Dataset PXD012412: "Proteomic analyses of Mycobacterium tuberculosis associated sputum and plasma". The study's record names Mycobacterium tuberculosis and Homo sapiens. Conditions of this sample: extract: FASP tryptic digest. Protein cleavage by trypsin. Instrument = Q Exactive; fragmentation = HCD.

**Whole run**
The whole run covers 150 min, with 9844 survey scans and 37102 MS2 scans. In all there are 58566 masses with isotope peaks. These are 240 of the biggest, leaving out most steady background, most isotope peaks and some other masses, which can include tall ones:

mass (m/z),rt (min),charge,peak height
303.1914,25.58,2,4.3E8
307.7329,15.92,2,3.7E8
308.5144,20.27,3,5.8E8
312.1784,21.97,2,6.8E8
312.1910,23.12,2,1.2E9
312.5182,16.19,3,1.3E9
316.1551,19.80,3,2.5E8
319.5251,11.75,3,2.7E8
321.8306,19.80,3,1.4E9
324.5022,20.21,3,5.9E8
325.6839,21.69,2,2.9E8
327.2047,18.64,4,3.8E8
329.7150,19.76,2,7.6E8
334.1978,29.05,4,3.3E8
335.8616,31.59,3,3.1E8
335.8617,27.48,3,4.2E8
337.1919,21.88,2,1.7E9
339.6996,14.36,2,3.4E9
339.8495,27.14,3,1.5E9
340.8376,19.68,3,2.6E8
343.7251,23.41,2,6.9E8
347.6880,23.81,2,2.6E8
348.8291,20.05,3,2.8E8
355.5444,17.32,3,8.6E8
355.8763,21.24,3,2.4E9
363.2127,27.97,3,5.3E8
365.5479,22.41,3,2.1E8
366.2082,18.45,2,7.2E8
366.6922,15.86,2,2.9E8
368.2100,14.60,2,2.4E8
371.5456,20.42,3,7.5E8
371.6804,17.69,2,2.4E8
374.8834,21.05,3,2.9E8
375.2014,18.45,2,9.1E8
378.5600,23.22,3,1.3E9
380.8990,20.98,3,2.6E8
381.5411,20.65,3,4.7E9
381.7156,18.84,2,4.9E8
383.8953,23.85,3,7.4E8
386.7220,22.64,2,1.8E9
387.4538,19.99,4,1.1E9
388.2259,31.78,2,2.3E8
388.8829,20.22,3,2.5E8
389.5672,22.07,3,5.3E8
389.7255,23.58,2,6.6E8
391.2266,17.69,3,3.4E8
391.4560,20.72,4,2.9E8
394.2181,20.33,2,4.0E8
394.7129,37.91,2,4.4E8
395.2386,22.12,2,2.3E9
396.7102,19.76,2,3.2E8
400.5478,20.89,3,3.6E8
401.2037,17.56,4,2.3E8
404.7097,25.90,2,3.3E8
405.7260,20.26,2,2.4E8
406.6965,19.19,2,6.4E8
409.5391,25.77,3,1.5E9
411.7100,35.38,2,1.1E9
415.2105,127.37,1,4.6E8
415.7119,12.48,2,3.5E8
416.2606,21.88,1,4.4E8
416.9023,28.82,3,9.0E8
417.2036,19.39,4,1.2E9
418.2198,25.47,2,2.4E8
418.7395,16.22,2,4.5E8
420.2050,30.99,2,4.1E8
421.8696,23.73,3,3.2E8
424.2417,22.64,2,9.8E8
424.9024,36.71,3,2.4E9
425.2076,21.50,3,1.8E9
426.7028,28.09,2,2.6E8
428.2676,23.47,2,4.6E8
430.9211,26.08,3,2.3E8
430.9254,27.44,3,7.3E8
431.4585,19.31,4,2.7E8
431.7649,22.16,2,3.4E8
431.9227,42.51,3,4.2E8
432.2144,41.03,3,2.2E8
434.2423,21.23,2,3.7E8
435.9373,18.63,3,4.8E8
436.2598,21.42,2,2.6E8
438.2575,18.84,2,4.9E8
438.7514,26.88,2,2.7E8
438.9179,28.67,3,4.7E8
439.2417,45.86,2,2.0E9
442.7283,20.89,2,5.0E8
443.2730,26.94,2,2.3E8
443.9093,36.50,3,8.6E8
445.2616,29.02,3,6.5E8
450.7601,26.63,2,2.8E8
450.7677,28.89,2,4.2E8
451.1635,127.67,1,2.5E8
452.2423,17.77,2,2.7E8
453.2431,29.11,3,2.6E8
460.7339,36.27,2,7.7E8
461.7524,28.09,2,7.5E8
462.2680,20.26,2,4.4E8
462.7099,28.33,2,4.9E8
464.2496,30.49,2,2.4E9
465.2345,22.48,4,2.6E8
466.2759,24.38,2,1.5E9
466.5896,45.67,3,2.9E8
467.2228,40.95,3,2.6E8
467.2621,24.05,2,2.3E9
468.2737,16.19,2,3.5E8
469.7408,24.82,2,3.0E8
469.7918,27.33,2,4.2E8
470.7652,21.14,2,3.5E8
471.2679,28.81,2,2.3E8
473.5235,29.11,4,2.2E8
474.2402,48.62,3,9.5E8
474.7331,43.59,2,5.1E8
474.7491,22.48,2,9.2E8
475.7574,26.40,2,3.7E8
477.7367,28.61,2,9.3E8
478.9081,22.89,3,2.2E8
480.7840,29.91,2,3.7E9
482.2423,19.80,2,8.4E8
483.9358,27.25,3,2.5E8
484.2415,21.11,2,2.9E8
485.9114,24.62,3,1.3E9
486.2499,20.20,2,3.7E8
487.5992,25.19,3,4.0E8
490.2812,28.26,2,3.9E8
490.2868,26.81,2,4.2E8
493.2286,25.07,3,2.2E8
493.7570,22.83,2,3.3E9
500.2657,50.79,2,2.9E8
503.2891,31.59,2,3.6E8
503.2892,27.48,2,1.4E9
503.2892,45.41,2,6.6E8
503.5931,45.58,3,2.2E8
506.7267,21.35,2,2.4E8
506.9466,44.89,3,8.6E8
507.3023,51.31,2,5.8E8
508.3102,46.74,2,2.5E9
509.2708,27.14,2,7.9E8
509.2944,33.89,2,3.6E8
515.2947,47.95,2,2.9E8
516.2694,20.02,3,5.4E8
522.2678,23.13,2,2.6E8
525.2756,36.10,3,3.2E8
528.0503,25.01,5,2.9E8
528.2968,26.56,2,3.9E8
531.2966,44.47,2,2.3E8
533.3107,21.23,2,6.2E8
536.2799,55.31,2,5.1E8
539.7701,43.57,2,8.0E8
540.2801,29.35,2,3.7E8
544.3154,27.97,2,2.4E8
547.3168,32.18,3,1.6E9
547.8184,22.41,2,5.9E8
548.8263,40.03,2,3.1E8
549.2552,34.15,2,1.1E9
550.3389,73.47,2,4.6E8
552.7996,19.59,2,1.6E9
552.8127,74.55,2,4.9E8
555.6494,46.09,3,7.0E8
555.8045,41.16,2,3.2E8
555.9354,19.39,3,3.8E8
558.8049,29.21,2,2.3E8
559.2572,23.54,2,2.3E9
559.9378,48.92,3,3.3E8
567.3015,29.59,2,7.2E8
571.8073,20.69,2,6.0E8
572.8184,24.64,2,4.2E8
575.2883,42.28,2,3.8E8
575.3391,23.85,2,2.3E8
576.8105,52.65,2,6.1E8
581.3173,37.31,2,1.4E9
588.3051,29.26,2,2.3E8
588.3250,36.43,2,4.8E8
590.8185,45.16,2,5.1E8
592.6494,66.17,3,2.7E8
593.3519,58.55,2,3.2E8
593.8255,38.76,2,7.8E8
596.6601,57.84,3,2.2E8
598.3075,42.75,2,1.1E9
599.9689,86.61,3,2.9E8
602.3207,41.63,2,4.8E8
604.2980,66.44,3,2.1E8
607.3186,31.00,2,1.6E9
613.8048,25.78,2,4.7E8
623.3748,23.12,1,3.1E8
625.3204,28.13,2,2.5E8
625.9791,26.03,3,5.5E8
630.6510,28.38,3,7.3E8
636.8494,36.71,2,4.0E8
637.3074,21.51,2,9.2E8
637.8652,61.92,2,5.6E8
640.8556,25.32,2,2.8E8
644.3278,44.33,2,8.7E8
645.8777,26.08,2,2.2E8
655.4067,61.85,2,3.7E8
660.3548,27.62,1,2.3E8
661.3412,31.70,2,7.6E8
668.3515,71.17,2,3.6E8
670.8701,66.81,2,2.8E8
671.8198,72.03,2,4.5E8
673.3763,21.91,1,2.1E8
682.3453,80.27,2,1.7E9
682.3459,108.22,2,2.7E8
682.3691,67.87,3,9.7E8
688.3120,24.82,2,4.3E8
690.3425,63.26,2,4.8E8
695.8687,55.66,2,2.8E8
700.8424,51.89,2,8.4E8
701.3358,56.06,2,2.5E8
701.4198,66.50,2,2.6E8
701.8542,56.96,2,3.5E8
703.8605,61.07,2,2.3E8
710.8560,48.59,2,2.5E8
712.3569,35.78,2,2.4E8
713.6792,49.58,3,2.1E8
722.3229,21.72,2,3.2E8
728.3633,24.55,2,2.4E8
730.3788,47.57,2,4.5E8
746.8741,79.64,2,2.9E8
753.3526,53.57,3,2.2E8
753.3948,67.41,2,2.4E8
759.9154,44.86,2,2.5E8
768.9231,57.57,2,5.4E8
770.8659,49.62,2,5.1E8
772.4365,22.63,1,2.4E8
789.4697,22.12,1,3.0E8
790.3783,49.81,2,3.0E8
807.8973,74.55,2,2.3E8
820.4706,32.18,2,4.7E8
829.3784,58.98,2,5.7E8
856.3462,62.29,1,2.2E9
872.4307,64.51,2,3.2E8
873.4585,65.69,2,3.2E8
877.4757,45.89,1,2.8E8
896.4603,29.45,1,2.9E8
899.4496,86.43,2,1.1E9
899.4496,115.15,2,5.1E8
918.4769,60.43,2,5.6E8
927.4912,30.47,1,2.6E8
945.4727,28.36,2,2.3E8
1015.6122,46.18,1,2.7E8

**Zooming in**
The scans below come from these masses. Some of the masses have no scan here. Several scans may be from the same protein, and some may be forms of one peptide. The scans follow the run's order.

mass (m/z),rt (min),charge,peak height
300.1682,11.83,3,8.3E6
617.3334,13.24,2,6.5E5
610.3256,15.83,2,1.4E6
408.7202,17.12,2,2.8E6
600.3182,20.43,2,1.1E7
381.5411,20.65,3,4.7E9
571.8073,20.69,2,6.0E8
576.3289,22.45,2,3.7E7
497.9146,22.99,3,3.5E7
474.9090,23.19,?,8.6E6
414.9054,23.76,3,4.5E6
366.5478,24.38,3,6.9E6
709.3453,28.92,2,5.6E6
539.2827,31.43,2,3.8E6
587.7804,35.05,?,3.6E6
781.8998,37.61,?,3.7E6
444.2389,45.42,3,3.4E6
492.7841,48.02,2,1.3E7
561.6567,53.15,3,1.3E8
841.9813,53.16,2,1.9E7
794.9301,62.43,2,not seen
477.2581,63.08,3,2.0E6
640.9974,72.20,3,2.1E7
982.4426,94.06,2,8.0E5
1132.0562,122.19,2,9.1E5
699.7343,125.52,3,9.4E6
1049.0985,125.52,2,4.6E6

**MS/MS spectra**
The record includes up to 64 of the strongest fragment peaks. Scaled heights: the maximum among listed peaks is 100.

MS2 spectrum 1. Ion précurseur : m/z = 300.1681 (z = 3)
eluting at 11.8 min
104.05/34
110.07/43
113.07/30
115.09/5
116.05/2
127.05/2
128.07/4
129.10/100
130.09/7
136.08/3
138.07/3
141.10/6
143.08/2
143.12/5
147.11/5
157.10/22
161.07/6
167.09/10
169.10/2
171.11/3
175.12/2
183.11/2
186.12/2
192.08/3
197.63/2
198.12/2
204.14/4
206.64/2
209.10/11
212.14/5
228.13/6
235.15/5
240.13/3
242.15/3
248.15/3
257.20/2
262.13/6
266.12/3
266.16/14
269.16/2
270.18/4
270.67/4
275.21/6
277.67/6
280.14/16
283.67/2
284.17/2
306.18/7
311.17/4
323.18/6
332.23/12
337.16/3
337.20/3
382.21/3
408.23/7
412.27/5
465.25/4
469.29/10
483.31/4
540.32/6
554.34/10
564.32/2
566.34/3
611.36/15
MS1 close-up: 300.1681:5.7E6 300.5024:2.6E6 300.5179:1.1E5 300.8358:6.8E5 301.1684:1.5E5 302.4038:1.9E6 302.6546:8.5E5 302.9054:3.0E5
Peak assignments: 147.11 = y1 +K | 275.21 = y2 +K | 469.29 = y3 +H(+57.02) | 235.15 = y3^2+ | 540.32 = y4 +A | 270.67 = y4^2+ | 611.36 = y5 +A | 306.18 = y5^2+ | 129.10 = y1-H2O | 130.09 = y1-NH3 | 257.20 = y2-H2O | 161.07 = a2 | 228.13 = internal GVA | 337.16 = internal AAH(+57.02) | 465.25 = internal AAH(+57.02)K | 104.05 = immonium M | 110.07 = immonium H
Candidate: MGVAAH(+57.02)KK
Match probability: 0.70
Source protein: Protein S100-A8 (S100A8, P05109), if the peptide is right

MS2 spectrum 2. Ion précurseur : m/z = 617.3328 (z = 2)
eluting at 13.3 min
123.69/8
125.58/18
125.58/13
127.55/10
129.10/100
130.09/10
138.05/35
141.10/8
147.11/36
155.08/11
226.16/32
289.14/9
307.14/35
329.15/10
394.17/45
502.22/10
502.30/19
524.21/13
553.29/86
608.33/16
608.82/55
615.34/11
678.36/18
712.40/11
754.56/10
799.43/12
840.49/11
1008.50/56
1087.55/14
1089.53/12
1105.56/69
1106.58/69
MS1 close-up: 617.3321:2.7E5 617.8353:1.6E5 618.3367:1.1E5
Peak assignments: 147.11 = y1 +K | 307.14 = y2 +C(+57.02) | 394.17 = y3 +S | 678.36 = y5 +K(+57.02)V | 1008.50 = y9 | 1105.56 = y10 +P | 553.29 = y10^2+ | 226.16 = b2 +KP | 840.49 = b8 | 1087.55 = b10 +SC(+57.02) | 129.10 = y1-H2O | 130.09 = y1-NH3 | 608.33 = parent-H2O^2+ | 608.82 = parent-NH3^2+ | 155.08 = internal PG | 329.15 = internal PGSS
Candidate: KPGSSVK(+57.02)VSC(+57.02)K
Match probability: 0.75
Source protein: Immunoglobulin heavy variable 1-69D (IGHV1-69D, A0A0B4J2H0) (or a close relative), if the peptide is right

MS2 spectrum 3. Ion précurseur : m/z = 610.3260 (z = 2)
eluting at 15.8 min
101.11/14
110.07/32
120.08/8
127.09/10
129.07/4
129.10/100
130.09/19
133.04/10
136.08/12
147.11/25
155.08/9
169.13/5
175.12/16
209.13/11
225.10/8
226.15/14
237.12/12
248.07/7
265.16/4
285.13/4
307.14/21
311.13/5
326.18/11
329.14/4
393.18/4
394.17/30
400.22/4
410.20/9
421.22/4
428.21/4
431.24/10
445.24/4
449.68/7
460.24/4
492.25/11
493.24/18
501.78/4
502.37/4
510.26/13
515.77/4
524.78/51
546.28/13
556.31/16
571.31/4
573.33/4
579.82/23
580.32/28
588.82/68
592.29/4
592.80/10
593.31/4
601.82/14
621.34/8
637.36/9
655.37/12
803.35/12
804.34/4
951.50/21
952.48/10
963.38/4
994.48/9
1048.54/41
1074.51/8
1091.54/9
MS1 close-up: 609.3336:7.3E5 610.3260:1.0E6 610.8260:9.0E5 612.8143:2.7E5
Peak assignments: 147.11 = y1 +K | 307.14 = y2 +C(+57.02) | 394.17 = y3 +S | 493.24 = y4 +V | 621.34 = y5 +K | 951.50 = y9 | 1048.54 = y10 +P | 524.78 = y10^2+ | 326.18 = b3 +K(+43.01)PG | 129.10 = y1-H2O | 130.09 = y1-NH3 | 515.77 = y10-H2O^2+ | 601.82 = parent-NH3^2+ | 329.14 = internal PGSS | 428.21 = internal PGSSV | 556.31 = internal PGSSVK | 101.11 = immonium K | 133.04 = immonium C(cam)
Candidate: K(+43.01)PGSSVKVSC(+57.02)K
Match probability: 0.55
Alternative assignments: (+43.01)-KPGSSVKVSC(+57.02)K 0.30
Localization is not certain.
Source protein: Immunoglobulin heavy variable 1-69D (IGHV1-69D, A0A0B4J2H0) (or a close relative)

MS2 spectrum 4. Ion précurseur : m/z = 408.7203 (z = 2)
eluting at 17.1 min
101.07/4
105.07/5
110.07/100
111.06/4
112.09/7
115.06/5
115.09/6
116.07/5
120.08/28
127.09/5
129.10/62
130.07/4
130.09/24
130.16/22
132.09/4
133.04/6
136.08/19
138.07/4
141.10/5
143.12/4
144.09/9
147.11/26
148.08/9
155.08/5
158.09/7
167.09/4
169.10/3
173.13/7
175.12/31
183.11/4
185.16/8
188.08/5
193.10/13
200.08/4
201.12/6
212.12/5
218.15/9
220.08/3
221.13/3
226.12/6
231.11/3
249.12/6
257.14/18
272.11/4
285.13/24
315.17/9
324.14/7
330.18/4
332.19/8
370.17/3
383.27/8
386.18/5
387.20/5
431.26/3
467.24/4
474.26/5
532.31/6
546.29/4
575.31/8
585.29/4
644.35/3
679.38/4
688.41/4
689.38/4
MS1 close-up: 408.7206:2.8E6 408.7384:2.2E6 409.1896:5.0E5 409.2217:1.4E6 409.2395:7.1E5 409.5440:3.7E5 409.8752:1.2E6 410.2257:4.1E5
Peak assignments: 147.11 = y1 +K | 218.15 = y2 +A | 332.19 = y3 +N | 431.26 = y4 +V | 532.31 = y5 +T | 679.38 = y6 +F | 285.13 = b2 +HF | 386.18 = b3 +T | 129.10 = y1-H2O | 130.09 = y1-NH3 | 201.12 = y2-NH3 | 315.17 = y3-NH3 | 467.24 = b4-H2O | 257.14 = a2 | 221.13 = internal FT-CO | 231.11 = internal FT-H2O | 249.12 = internal FT | 110.07 = immonium H | 120.08 = immonium F
Candidate: HFTVNAK
Match probability: 0.99
Source protein: Filamin-A (FLNA, P21333)

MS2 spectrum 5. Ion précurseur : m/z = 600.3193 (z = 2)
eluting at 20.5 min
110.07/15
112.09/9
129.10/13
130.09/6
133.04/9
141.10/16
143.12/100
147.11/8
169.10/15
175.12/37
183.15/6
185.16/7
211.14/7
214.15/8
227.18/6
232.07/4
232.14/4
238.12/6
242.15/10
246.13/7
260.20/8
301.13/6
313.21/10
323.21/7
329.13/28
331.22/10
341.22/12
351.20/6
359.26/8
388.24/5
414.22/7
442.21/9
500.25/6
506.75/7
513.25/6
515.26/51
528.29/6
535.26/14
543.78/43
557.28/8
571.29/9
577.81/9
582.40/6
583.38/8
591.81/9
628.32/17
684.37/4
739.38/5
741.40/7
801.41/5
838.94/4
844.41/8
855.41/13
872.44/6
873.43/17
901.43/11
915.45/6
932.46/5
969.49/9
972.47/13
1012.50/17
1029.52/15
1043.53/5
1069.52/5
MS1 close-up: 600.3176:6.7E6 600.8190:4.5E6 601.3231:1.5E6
Peak assignments: 175.12 = y1 +R | 331.22 = y2 +R | 543.78 = y9^2+ | 211.14 = b2 +IP | 442.21 = b4 +AC(+57.02) | 313.21 = y2-H2O | 500.25 = y3-NH3 | 557.28 = y4-NH3 | 628.32 = y5-NH3 | 741.40 = y6-NH3 | 901.43 = y7-NH3 | 972.47 = y8-NH3 | 1069.52 = y9-NH3 | 535.26 = y9-NH3^2+ | 183.15 = a2 | 414.22 = a4 | 591.81 = parent-NH3^2+ | 242.15 = internal IAG | 329.13 = internal PAC(+57.02) | 513.25 = internal PAC(+57.02)IA | 112.09 = immonium R-NH3 | 133.04 = immonium C(cam)
Candidate: IPAC(+57.02)IAGE(+57.02)RR
Match probability: 0.50
Alternative assignments: (+57.02)-IPAC(+57.02)IAGERR 0.25
Localization is not certain.
Source protein: Neutrophil defensin 1 (DEFA1, P59665) (or a close relative), if the peptide is right

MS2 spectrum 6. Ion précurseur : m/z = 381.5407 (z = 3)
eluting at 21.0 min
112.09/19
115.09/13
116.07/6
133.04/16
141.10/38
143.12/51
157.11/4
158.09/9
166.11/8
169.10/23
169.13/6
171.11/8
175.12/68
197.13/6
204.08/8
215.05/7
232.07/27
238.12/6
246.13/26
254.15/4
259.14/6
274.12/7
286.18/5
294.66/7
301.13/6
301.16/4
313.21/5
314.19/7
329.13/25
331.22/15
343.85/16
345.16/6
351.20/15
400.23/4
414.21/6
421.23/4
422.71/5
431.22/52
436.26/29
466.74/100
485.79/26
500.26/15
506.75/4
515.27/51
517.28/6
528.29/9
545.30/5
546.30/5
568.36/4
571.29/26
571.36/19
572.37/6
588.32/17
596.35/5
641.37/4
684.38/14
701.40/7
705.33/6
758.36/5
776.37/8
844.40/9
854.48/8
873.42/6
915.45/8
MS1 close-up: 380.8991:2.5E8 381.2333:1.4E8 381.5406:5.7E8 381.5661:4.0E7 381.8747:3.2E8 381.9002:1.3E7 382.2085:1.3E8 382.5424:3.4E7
Peak assignments: 175.12 = y1 +R | 331.22 = y2 +R | 166.11 = y2^2+ | 517.28 = y4 +GE | 588.32 = y5 +A | 294.66 = y5^2+ | 701.40 = y6 +I | 351.20 = y6^2+ | 431.22 = y7^2+ +C(+57.02) | 466.74 = y8^2+ +A | 515.27 = y9^2+ +P | 343.85 = y9^3+ | 157.11 = y1-H2O | 158.09 = y1-NH3 | 313.21 = y2-H2O | 314.19 = y2-NH3 | 500.26 = y4-NH3 | 571.29 = y5-NH3 | 684.38 = y6-NH3 | 844.40 = y7-NH3 | 422.71 = y7-NH3^2+ | 915.45 = y8-NH3 | 506.75 = y9-NH3^2+ | 141.10 = internal PA-CO | 169.10 = internal PA | 204.08 = internal AC(+57.02)-CO | 232.07 = internal AC(+57.02) | 246.13 = internal C(+57.02)I-CO | 274.12 = internal C(+57.02)I | 329.13 = internal PAC(+57.02) | 345.16 = internal AC(+57.02)I | 414.21 = internal AGER | 112.09 = immonium R-NH3 | 133.04 = immonium C(cam)
Candidate: IPAC(+57.02)IAGERR
Match probability: 0.99
Source protein: Neutrophil defensin 1 (DEFA1, P59665) (or a close relative)

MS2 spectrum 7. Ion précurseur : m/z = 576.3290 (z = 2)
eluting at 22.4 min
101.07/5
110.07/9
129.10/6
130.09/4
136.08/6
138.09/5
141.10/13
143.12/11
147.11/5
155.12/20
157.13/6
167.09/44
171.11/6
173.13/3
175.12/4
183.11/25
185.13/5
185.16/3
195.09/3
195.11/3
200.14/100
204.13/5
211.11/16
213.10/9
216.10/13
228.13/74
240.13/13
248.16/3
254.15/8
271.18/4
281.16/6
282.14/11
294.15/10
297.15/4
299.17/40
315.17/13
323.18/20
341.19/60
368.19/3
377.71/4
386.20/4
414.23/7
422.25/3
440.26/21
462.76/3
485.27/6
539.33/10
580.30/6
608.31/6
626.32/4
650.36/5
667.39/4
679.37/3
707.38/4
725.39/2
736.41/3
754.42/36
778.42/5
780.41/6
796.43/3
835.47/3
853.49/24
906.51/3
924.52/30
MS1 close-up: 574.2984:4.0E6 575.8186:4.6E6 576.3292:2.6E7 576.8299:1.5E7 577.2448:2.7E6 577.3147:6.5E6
Peak assignments: 147.11 = y1 +K | 341.19 = y2 +H(+57.02) | 440.26 = y3 +V | 539.33 = y4 +V | 667.39 = y5 +Q | 754.42 = y6 +S | 377.71 = y6^2+ | 853.49 = y7 +V | 924.52 = y8 +A | 462.76 = y8^2+ | 228.13 = b2 +NL | 299.17 = b3 +A | 485.27 = b5 +VS | 129.10 = y1-H2O | 130.09 = y1-NH3 | 323.18 = y2-H2O | 422.25 = y3-H2O | 650.36 = y5-NH3 | 736.41 = y6-H2O | 835.47 = y7-H2O | 906.51 = y8-H2O | 211.11 = b2-NH3 | 281.16 = b3-H2O | 282.14 = b3-NH3 | 200.14 = a2 | 271.18 = a3 | 143.12 = internal AV-CO | 157.13 = internal LA-CO | 171.11 = internal AV | 185.13 = internal LA | 216.10 = internal SQ | 294.15 = internal VH(+57.02) | 297.15 = internal VSQ-H2O | 315.17 = internal VSQ | 386.20 = internal AVSQ | 414.23 = internal VSQV | 101.07 = immonium Q | 110.07 = immonium H
Candidate: NLAVSQVVH(+57.02)K
Match probability: 0.75
Source protein: Alpha-1-antichymotrypsin (SERPINA3, P01011), if the peptide is right

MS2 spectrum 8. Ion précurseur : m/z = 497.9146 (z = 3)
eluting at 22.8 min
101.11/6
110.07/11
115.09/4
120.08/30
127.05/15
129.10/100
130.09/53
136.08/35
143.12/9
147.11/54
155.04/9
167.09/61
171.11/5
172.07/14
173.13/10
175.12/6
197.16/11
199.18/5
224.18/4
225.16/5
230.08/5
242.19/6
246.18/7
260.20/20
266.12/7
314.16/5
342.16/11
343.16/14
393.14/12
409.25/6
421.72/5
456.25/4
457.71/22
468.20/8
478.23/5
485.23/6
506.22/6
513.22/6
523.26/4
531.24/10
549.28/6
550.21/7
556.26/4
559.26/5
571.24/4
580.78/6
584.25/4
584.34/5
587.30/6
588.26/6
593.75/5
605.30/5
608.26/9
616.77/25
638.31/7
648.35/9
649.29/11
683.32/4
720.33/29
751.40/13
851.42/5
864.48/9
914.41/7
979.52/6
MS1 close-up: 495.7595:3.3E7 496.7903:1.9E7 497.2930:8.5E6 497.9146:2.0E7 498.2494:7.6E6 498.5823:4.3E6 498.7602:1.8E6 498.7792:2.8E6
Peak assignments: 147.11 = y1 +K | 260.20 = y2 +L | 979.52 = y8 | 587.30 = y9^2+ +H(+57.02) | 172.07 = b2 +GN | 513.22 = b4 +FH(+57.02) | 584.25 = b5 +A | 683.32 = b6 +V | 559.26 = b9^2+ +YRD | 616.77 = b10^2+ +D | 129.10 = y1-H2O | 130.09 = y1-NH3 | 242.19 = y2-H2O | 155.04 = b2-NH3 | 608.26 = b10-NH3^2+ | 485.23 = a4 | 556.26 = a5 | 101.11 = immonium K | 110.07 = immonium H | 120.08 = immonium F | 136.08 = immonium Y
Candidate: GNFH(+57.02)AVYRDDLK
Match probability: 0.90
Source protein: Protein S100-A8 (S100A8, P05109)

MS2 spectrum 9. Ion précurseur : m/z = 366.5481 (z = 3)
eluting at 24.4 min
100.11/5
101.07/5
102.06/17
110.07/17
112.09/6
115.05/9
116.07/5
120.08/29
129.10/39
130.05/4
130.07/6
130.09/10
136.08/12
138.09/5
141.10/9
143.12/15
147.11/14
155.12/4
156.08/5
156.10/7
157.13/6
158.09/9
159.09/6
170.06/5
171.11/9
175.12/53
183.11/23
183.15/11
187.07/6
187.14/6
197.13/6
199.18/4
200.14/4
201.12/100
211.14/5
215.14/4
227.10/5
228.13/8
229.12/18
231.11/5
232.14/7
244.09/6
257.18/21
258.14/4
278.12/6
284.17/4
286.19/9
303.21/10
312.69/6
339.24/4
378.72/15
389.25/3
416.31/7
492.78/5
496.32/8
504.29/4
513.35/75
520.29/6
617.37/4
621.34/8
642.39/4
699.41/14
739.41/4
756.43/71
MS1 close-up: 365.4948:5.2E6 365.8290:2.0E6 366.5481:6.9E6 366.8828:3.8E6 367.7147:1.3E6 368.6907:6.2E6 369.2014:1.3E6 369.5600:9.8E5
Peak assignments: 175.12 = y1 +R | 513.35 = y4 +KPL | 257.18 = y4^2+ | 699.41 = y5 +E(+57.02) | 756.43 = y6 +G | 378.72 = y6^2+ | 229.12 = b2 +VE | 158.09 = y1-NH3 | 496.32 = y4-NH3 | 739.41 = y6-NH3 | 201.12 = a2 | 143.12 = internal LG-CO | 171.11 = internal LG | 183.15 = internal PL-CO | 211.14 = internal PL | 244.09 = internal GE(+57.02) | 339.24 = internal KPL | 102.06 = immonium E | 112.09 = immonium R-NH3
Candidate: VELGE(+57.02)KPLR
Match probability: 0.75
Source protein: Extended synaptotagmin-1 (ESYT1, Q9BSJ8), if the peptide is right

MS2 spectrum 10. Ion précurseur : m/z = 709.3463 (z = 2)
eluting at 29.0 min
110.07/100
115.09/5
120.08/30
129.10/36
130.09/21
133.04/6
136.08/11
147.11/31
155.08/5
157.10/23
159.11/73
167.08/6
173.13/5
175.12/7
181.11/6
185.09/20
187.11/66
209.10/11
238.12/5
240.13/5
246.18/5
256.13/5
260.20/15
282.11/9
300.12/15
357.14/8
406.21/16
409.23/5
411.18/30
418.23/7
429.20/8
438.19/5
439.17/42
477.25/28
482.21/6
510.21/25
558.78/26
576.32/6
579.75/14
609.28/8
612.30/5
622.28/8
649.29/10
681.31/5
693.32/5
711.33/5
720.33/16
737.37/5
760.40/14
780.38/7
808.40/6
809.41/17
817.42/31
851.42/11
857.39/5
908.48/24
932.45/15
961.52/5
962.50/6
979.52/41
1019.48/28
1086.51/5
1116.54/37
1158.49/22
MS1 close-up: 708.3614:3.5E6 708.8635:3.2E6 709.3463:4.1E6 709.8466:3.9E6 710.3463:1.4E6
Peak assignments: 147.11 = y1 +K | 260.20 = y2 +L | 809.41 = y6 | 908.48 = y7 +V | 979.52 = y8 +A | 439.17 = b4 | 510.21 = b5 +A | 609.28 = b6 +V | 1158.49 = b10 | 579.75 = b10^2+ | 129.10 = y1-H2O | 130.09 = y1-NH3 | 411.18 = a4 | 482.21 = a5 | 110.07 = immonium H | 120.08 = immonium F | 136.08 = immonium Y
Candidate: GN(-17.03)FHAVYRDDLK
Match probability: 0.35
Source protein: Protein S100-A8 (S100A8, P05109), if the peptide is right

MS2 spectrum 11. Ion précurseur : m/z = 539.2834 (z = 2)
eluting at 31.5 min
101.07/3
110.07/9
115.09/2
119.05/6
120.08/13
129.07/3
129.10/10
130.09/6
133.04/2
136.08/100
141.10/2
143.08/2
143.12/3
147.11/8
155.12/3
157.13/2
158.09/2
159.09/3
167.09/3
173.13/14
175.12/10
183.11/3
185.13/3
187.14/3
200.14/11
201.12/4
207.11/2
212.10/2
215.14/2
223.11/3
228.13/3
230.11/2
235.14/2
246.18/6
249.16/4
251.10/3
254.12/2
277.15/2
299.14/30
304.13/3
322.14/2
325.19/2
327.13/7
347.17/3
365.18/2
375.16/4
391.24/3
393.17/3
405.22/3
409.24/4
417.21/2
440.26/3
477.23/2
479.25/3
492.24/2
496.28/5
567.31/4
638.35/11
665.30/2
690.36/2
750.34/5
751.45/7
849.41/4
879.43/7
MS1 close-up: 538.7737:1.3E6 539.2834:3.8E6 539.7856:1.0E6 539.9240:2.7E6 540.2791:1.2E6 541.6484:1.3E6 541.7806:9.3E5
Peak assignments: 147.11 = y1 +K | 246.18 = y2 +V | 409.24 = y3 +Y | 496.28 = y4 +S | 567.31 = y5 +A | 638.35 = y6 +A | 327.13 = b2 +YY | 129.10 = y1-H2O | 130.09 = y1-NH3 | 391.24 = y3-H2O | 479.25 = y4-NH3 | 299.14 = a2 | 115.09 = internal AA-CO | 143.08 = internal AA | 157.13 = internal IA-CO | 185.13 = internal IA | 212.10 = internal AAS-H2O | 223.11 = internal SY-CO | 230.11 = internal AAS | 249.16 = internal YI-CO | 251.10 = internal SY | 277.15 = internal YI | 304.13 = internal ASY-H2O | 322.14 = internal ASY | 393.17 = internal AASY | 136.08 = immonium Y
Candidate: YYIAASYVK
Match probability: 0.99
Source protein: Gamma-glutamyl hydrolase (GGH, Q92820)

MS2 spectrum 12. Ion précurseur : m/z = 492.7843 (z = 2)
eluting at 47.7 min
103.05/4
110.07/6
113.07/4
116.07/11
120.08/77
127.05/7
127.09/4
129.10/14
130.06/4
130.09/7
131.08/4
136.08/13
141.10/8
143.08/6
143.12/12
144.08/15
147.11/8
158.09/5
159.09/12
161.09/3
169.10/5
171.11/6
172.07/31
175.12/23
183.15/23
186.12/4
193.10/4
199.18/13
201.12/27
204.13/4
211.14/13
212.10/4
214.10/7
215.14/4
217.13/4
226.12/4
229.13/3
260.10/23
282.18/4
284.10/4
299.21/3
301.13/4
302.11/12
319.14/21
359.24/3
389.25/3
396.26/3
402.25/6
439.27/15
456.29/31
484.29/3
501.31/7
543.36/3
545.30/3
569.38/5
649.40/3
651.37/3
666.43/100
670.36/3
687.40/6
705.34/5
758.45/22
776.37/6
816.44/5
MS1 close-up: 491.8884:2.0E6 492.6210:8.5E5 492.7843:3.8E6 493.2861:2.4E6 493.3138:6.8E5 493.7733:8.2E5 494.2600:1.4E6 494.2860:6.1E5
Peak assignments: 175.12 = y1 +R | 359.24 = y3 +LA | 456.29 = y4 +P | 569.38 = y5 +L | 666.43 = y6 +P | 172.07 = b2 +NG | 319.14 = b3 +F | 158.09 = y1-NH3 | 229.13 = y2-NH3 | 439.27 = y4-NH3 | 649.40 = y6-NH3 | 301.13 = b3-H2O | 302.11 = b3-NH3 | 144.08 = a2 | 183.15 = internal PL-CO | 211.14 = internal PL | 282.18 = internal PLA | 120.08 = immonium F
Candidate: NGFPLPLAR
Match probability: 0.99
Source protein: Lactoperoxidase (LPO, P22079)

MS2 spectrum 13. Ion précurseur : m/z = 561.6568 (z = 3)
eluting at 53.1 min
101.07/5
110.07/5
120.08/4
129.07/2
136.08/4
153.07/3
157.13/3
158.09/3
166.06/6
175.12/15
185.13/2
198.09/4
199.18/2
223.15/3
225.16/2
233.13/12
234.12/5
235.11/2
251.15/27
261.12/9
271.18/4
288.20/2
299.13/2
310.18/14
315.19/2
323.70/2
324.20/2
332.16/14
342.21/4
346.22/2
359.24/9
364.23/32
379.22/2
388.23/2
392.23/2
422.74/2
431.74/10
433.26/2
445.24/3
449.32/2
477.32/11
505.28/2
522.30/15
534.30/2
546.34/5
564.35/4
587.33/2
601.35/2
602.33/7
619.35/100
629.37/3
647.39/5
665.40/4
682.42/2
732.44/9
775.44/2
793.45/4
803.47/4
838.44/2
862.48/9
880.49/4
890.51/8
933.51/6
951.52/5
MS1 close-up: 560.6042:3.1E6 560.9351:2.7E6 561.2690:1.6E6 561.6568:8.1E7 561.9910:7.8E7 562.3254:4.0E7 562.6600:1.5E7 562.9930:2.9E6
Peak assignments: 175.12 = y1 +R | 288.20 = y2 +L | 359.24 = y3 +A | 522.30 = y4 +Y | 619.35 = y5 +P | 310.18 = y5^2+ | 732.44 = y6 +I | 803.47 = y7 +A | 890.51 = y8 +S | 251.15 = b2 +IH | 364.23 = b3 +L | 477.32 = b4 +I | 564.35 = b5 +S | 665.40 = b6 +T | 793.45 = b7 +Q | 880.49 = b8 +S | 951.52 = b9 +A | 158.09 = y1-NH3 | 271.18 = y2-NH3 | 342.21 = y3-NH3 | 505.28 = y4-NH3 | 602.33 = y5-NH3 | 346.22 = b3-H2O | 546.34 = b5-H2O | 647.39 = b6-H2O | 324.20 = b6-H2O^2+ | 775.44 = b7-H2O | 388.23 = b7-H2O^2+ | 862.48 = b8-H2O | 431.74 = b8-H2O^2+ | 933.51 = b9-H2O | 223.15 = a2 | 449.32 = a4 | 157.13 = internal AI-CO | 185.13 = internal AI | 233.13 = internal PY-CO | 235.11 = internal YA | 261.12 = internal PY | 332.16 = internal PYA | 445.24 = internal AIPY | 101.07 = immonium Q | 110.07 = immonium H | 136.08 = immonium Y
Candidate: IHLISTQSAIPYALR
Match probability: 0.99
Source protein: Fibrinogen gamma chain (FGG, P02679)

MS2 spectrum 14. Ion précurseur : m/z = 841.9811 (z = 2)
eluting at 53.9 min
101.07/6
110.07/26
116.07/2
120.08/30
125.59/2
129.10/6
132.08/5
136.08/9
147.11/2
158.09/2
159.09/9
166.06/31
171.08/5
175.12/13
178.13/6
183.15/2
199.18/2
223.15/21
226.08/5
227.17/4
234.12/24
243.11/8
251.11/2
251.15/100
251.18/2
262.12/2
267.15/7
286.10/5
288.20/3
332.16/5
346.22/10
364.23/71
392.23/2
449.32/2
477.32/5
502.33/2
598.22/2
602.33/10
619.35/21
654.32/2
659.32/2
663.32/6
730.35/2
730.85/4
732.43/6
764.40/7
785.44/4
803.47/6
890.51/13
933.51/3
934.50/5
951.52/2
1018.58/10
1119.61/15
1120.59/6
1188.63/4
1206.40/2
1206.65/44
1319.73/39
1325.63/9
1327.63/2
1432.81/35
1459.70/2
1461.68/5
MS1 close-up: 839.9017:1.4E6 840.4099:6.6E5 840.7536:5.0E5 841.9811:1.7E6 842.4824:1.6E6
The same neutral mass as scan 13, in a different charge state. The peaks in common include that scan's b4, b9, y1, y2, y5, y6, y7 and y8.
Peak assignments: 175.12 = y1 +R | 288.20 = y2 +L | 619.35 = y5 +PYA | 732.43 = y6 +I | 803.47 = y7 +A | 890.51 = y8 +S | 1119.61 = y10 +TQ | 1206.65 = y11 +S | 1319.73 = y12 +I | 1432.81 = y13 +L | 785.44 = y14^2+ +H | 251.15 = b2 +IH | 364.23 = b3 +L | 477.32 = b4 +I | 951.52 = b9 | 158.09 = y1-NH3 | 602.33 = y5-NH3 | 1188.63 = y11-H2O | 346.22 = b3-H2O | 933.51 = b9-H2O | 934.50 = b9-NH3 | 223.15 = a2 | 449.32 = a4 | 199.18 = internal LI-CO | 227.17 = internal LI | 332.16 = internal PYA | 101.07 = immonium Q | 110.07 = immonium H | 136.08 = immonium Y
Candidate: IHLISTQSAIPYALR
Match probability: 0.99
Source protein: Fibrinogen gamma chain (FGG, P02679)

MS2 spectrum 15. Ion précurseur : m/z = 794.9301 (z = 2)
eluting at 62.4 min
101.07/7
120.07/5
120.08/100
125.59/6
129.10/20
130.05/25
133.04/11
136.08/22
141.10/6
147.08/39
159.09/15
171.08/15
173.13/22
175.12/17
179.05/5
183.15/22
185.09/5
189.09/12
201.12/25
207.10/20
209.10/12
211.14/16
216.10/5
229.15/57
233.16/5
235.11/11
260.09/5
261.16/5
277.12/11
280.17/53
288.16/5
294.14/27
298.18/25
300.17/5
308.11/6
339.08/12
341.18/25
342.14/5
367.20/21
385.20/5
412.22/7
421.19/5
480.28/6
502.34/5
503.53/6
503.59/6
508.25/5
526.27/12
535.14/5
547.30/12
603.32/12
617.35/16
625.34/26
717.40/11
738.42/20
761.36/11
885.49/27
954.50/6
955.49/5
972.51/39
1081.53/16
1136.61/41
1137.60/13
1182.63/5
Peak assignments: 120.07 = y1 +T | 207.10 = y2 +S | 617.35 = y6 | 412.22 = b4 | 526.27 = b5 +N | 625.34 = b6 +V | 738.42 = b7 +I | 885.49 = b8 +F | 972.51 = b9 +S | 1182.63 = b11 +PL | 189.09 = y2-H2O | 508.25 = b5-H2O | 954.50 = b9-H2O | 955.49 = b9-NH3 | 141.10 = a2 | 280.17 = internal SPL-H2O | 288.16 = internal SIS | 298.18 = internal SPL | 341.18 = internal PDK | 120.08 = immonium F
Candidate: APDKNVIFSPLSIST
Match probability: 0.99
Source protein: Alpha-1-antichymotrypsin (SERPINA3, P01011)

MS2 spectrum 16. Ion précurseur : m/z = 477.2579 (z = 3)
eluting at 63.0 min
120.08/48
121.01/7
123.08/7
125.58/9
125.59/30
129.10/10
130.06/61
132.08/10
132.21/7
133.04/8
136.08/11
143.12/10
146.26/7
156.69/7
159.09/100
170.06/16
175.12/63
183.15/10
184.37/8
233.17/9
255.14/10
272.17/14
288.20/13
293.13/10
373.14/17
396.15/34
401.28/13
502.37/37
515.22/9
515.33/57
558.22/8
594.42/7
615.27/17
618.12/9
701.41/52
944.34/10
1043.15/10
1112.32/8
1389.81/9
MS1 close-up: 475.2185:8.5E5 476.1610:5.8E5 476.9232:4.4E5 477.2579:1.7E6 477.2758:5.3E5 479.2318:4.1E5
Peak assignments: 175.12 = y1 +R | 288.20 = y2 +I | 401.28 = y3 +L | 515.33 = y4 +N | 701.41 = y5 +W | 159.09 = immonium W
Candidate: DDILRDWNLIR as its M+1 isotope
Match probability: 0.99
Source protein: Histidine decarboxylase (HDC, P19113)

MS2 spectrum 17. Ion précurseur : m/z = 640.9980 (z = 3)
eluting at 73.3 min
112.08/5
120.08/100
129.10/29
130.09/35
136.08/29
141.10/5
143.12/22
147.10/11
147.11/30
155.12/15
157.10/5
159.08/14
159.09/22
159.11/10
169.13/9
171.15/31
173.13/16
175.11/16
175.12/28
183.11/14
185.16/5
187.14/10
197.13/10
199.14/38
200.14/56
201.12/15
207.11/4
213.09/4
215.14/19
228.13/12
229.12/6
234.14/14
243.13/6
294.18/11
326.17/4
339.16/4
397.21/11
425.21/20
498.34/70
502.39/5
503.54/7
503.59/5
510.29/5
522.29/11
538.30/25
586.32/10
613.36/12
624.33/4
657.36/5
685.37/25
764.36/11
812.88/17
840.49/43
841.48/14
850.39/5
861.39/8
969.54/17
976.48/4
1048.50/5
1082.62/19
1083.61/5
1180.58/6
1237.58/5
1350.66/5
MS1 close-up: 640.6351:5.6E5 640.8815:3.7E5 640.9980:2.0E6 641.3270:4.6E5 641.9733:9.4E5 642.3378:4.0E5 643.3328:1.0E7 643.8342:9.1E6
Peak assignments: -
Candidate: no confident match

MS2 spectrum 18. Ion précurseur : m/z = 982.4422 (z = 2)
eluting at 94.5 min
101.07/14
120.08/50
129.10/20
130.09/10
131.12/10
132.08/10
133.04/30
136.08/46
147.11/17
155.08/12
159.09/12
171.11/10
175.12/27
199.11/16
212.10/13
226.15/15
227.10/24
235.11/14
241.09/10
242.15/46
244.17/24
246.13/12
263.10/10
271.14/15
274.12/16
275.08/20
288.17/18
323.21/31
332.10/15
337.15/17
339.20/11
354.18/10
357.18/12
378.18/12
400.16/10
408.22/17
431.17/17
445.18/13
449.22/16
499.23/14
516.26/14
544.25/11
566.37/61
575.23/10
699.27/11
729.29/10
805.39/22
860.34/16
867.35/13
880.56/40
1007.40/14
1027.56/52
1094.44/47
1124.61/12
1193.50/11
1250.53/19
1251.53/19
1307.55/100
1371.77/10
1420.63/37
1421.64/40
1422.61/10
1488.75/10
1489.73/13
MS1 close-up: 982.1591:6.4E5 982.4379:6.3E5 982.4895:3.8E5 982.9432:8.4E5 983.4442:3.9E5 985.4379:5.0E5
Peak assignments: 175.12 = y1 +R | 860.34 = y6 | 1007.40 = y7 +F | 1094.44 = y8 +S | 1193.50 = y9 +V | 1250.53 = y10 +G | 1307.55 = y11 +G | 1420.63 = y12 +I | 271.14 = b3 +VGN | 431.17 = b4 +C(+57.02) | 544.25 = b5 +L | 129.10 = a2 | 516.26 = a5 | 332.10 = internal GNC(+57.02) | 445.18 = internal GNC(+57.02)L | 120.08 = immonium F | 133.04 = immonium C(cam) | 136.08 = immonium Y | 1251.53 = y10 isotope | 1421.64 = y12 isotope
Candidate: VGNC(+57.02)LIGGVSFTYC(+57.02)C(+57.02)TR
Match probability: 0.99
Source protein: Defensin alpha 4 (DEFA4, P12838)

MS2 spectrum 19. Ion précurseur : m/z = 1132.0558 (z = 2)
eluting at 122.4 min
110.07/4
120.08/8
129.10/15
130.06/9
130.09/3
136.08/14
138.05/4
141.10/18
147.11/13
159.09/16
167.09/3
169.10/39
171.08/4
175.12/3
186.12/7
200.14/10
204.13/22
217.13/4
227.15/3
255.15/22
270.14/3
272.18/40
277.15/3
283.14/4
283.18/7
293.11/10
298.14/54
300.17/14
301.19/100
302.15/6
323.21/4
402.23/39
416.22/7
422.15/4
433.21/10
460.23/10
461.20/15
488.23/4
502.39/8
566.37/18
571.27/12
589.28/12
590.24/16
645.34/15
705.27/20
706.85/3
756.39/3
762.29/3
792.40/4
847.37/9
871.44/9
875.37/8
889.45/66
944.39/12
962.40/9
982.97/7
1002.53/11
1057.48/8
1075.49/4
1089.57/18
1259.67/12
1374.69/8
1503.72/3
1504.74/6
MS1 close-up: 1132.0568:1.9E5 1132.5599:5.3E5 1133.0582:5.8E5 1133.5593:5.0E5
Peak assignments: 147.11 = y1 +K | 204.13 = y2 +G | 301.19 = y3 +P | 402.23 = y4 +T | 645.34 = y6 +GW | 792.40 = y7 +F | 889.45 = y8 +P | 1002.53 = y9 +L | 1089.57 = y10 +S | 1259.67 = y12 +GL | 1374.69 = y13 +D | 1503.72 = y14 +E | 300.17 = b2 +WL | 129.10 = y1-H2O | 130.09 = y1-NH3 | 186.12 = y2-H2O | 283.18 = y3-H2O | 871.44 = y8-H2O | 272.18 = a2 | 141.10 = internal PA-CO | 169.10 = internal PA | 293.11 = internal EY | 298.14 = internal PAE | 422.15 = internal EYE | 488.23 = internal PFGW | 589.28 = internal PFGWT | 590.24 = internal PAEYE | 705.27 = internal PAEYED | 120.08 = immonium F | 136.08 = immonium Y | 159.09 = immonium W | 1504.74 = y14 isotope
Candidate: WLPAEYEDGLSLPFGWTPGK
Match probability: 0.99
Source protein: Lactoperoxidase (LPO, P22079)

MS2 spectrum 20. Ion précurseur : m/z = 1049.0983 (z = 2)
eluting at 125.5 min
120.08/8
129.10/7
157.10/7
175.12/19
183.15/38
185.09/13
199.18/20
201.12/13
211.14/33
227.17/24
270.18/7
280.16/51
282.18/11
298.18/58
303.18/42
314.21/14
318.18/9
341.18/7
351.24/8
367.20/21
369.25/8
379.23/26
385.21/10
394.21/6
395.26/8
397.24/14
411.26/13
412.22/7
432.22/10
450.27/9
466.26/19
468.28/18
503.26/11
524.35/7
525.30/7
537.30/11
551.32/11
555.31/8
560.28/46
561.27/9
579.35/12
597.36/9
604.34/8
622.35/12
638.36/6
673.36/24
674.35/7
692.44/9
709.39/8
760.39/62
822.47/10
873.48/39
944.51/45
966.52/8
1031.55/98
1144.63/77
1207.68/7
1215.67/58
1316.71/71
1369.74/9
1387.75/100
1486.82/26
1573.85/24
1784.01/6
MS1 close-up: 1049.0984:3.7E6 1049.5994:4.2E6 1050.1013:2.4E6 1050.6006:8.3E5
Peak assignments: 175.12 = y1 +R | 303.18 = y2 +Q | 432.22 = y3 +E | 503.26 = y4 +A | 560.28 = y5 +G | 673.36 = y6 +L | 760.39 = y7 +S | 873.48 = y8 +L | 944.51 = y9 +A | 1031.55 = y10 +S | 1144.63 = y11 +L | 1215.67 = y12 +A | 1316.71 = y13 +T | 1387.75 = y14 +A | 1486.82 = y15 +V | 1573.85 = y16 +S | 227.17 = b2 +LL | 314.21 = b3 +S | 411.26 = b4 +P | 524.35 = b5 +L | 1369.74 = y14-H2O | 692.44 = b7-H2O | 199.18 = a2 | 157.10 = internal SP-CO | 183.15 = internal PL-CO | 185.09 = internal SP | 201.12 = internal LS | 211.14 = internal PL | 280.16 = internal LSP-H2O | 298.18 = internal LSP | 385.21 = internal SPLS | 397.24 = internal PLSV | 468.28 = internal PLSVA
Candidate: LLSPLSVATALSALSLGAEQR
Match probability: 0.99
Source protein: Pigment epithelium-derived factor (SERPINF1, P36955)

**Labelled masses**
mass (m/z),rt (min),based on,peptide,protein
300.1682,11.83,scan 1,MGVAAH(+57.02)KK (uncertain),"S100A8, if the peptide is right"
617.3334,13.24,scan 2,KPGSSVK(+57.02)VSC(+57.02)K (uncertain),"IGHV1-69D (or a close relative), if the peptide is right"
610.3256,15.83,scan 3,K(+43.01)PGSSVKVSC(+57.02)K (site uncertain),IGHV1-69D (or a close relative)
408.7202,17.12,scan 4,HFTVNAK,FLNA
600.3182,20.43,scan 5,IPAC(+57.02)IAGE(+57.02)RR (only a guess),"DEFA1 (or a close relative), if the peptide is right"
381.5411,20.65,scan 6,IPAC(+57.02)IAGERR,DEFA1 (or a close relative)
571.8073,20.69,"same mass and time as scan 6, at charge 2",IPAC(+57.02)IAGERR,DEFA1 (or a close relative)
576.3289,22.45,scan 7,NLAVSQVVH(+57.02)K (uncertain),"SERPINA3, if the peptide is right"
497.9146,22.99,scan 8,GNFH(+57.02)AVYRDDLK,S100A8
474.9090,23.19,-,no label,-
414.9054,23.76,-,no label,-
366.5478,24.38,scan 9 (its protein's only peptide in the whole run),VELGE(+57.02)KPLR (uncertain),"ESYT1, if the peptide is right (rests on one peptide)"
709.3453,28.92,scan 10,GN(-17.03)FHAVYRDDLK (only a guess),"S100A8, if the peptide is right"
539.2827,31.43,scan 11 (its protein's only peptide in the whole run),YYIAASYVK,GGH (rests on one peptide)
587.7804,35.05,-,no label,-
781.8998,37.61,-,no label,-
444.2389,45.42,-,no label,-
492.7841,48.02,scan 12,NGFPLPLAR,LPO
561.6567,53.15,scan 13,IHLISTQSAIPYALR,FGG
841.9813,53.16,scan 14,IHLISTQSAIPYALR,FGG
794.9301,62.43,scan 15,APDKNVIFSPLSIST,SERPINA3
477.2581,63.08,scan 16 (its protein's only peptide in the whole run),DDILRDWNLIR as its M+1 isotope,HDC (rests on one peptide)
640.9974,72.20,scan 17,no label,-
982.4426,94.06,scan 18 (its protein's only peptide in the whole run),VGNC(+57.02)LIGGVSFTYC(+57.02)C(+57.02)TR,DEFA4 (rests on one peptide)
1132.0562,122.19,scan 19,WLPAEYEDGLSLPFGWTPGK,LPO
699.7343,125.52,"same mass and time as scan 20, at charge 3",LLSPLSVATALSALSLGAEQR,SERPINF1
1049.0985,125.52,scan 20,LLSPLSVATALSALSLGAEQR,SERPINF1

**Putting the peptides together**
- Scans 12 and 19: 2 peptides of Lactoperoxidase (LPO, P22079). These scans cover residues 163-182 and 185-193 of its 712 residues.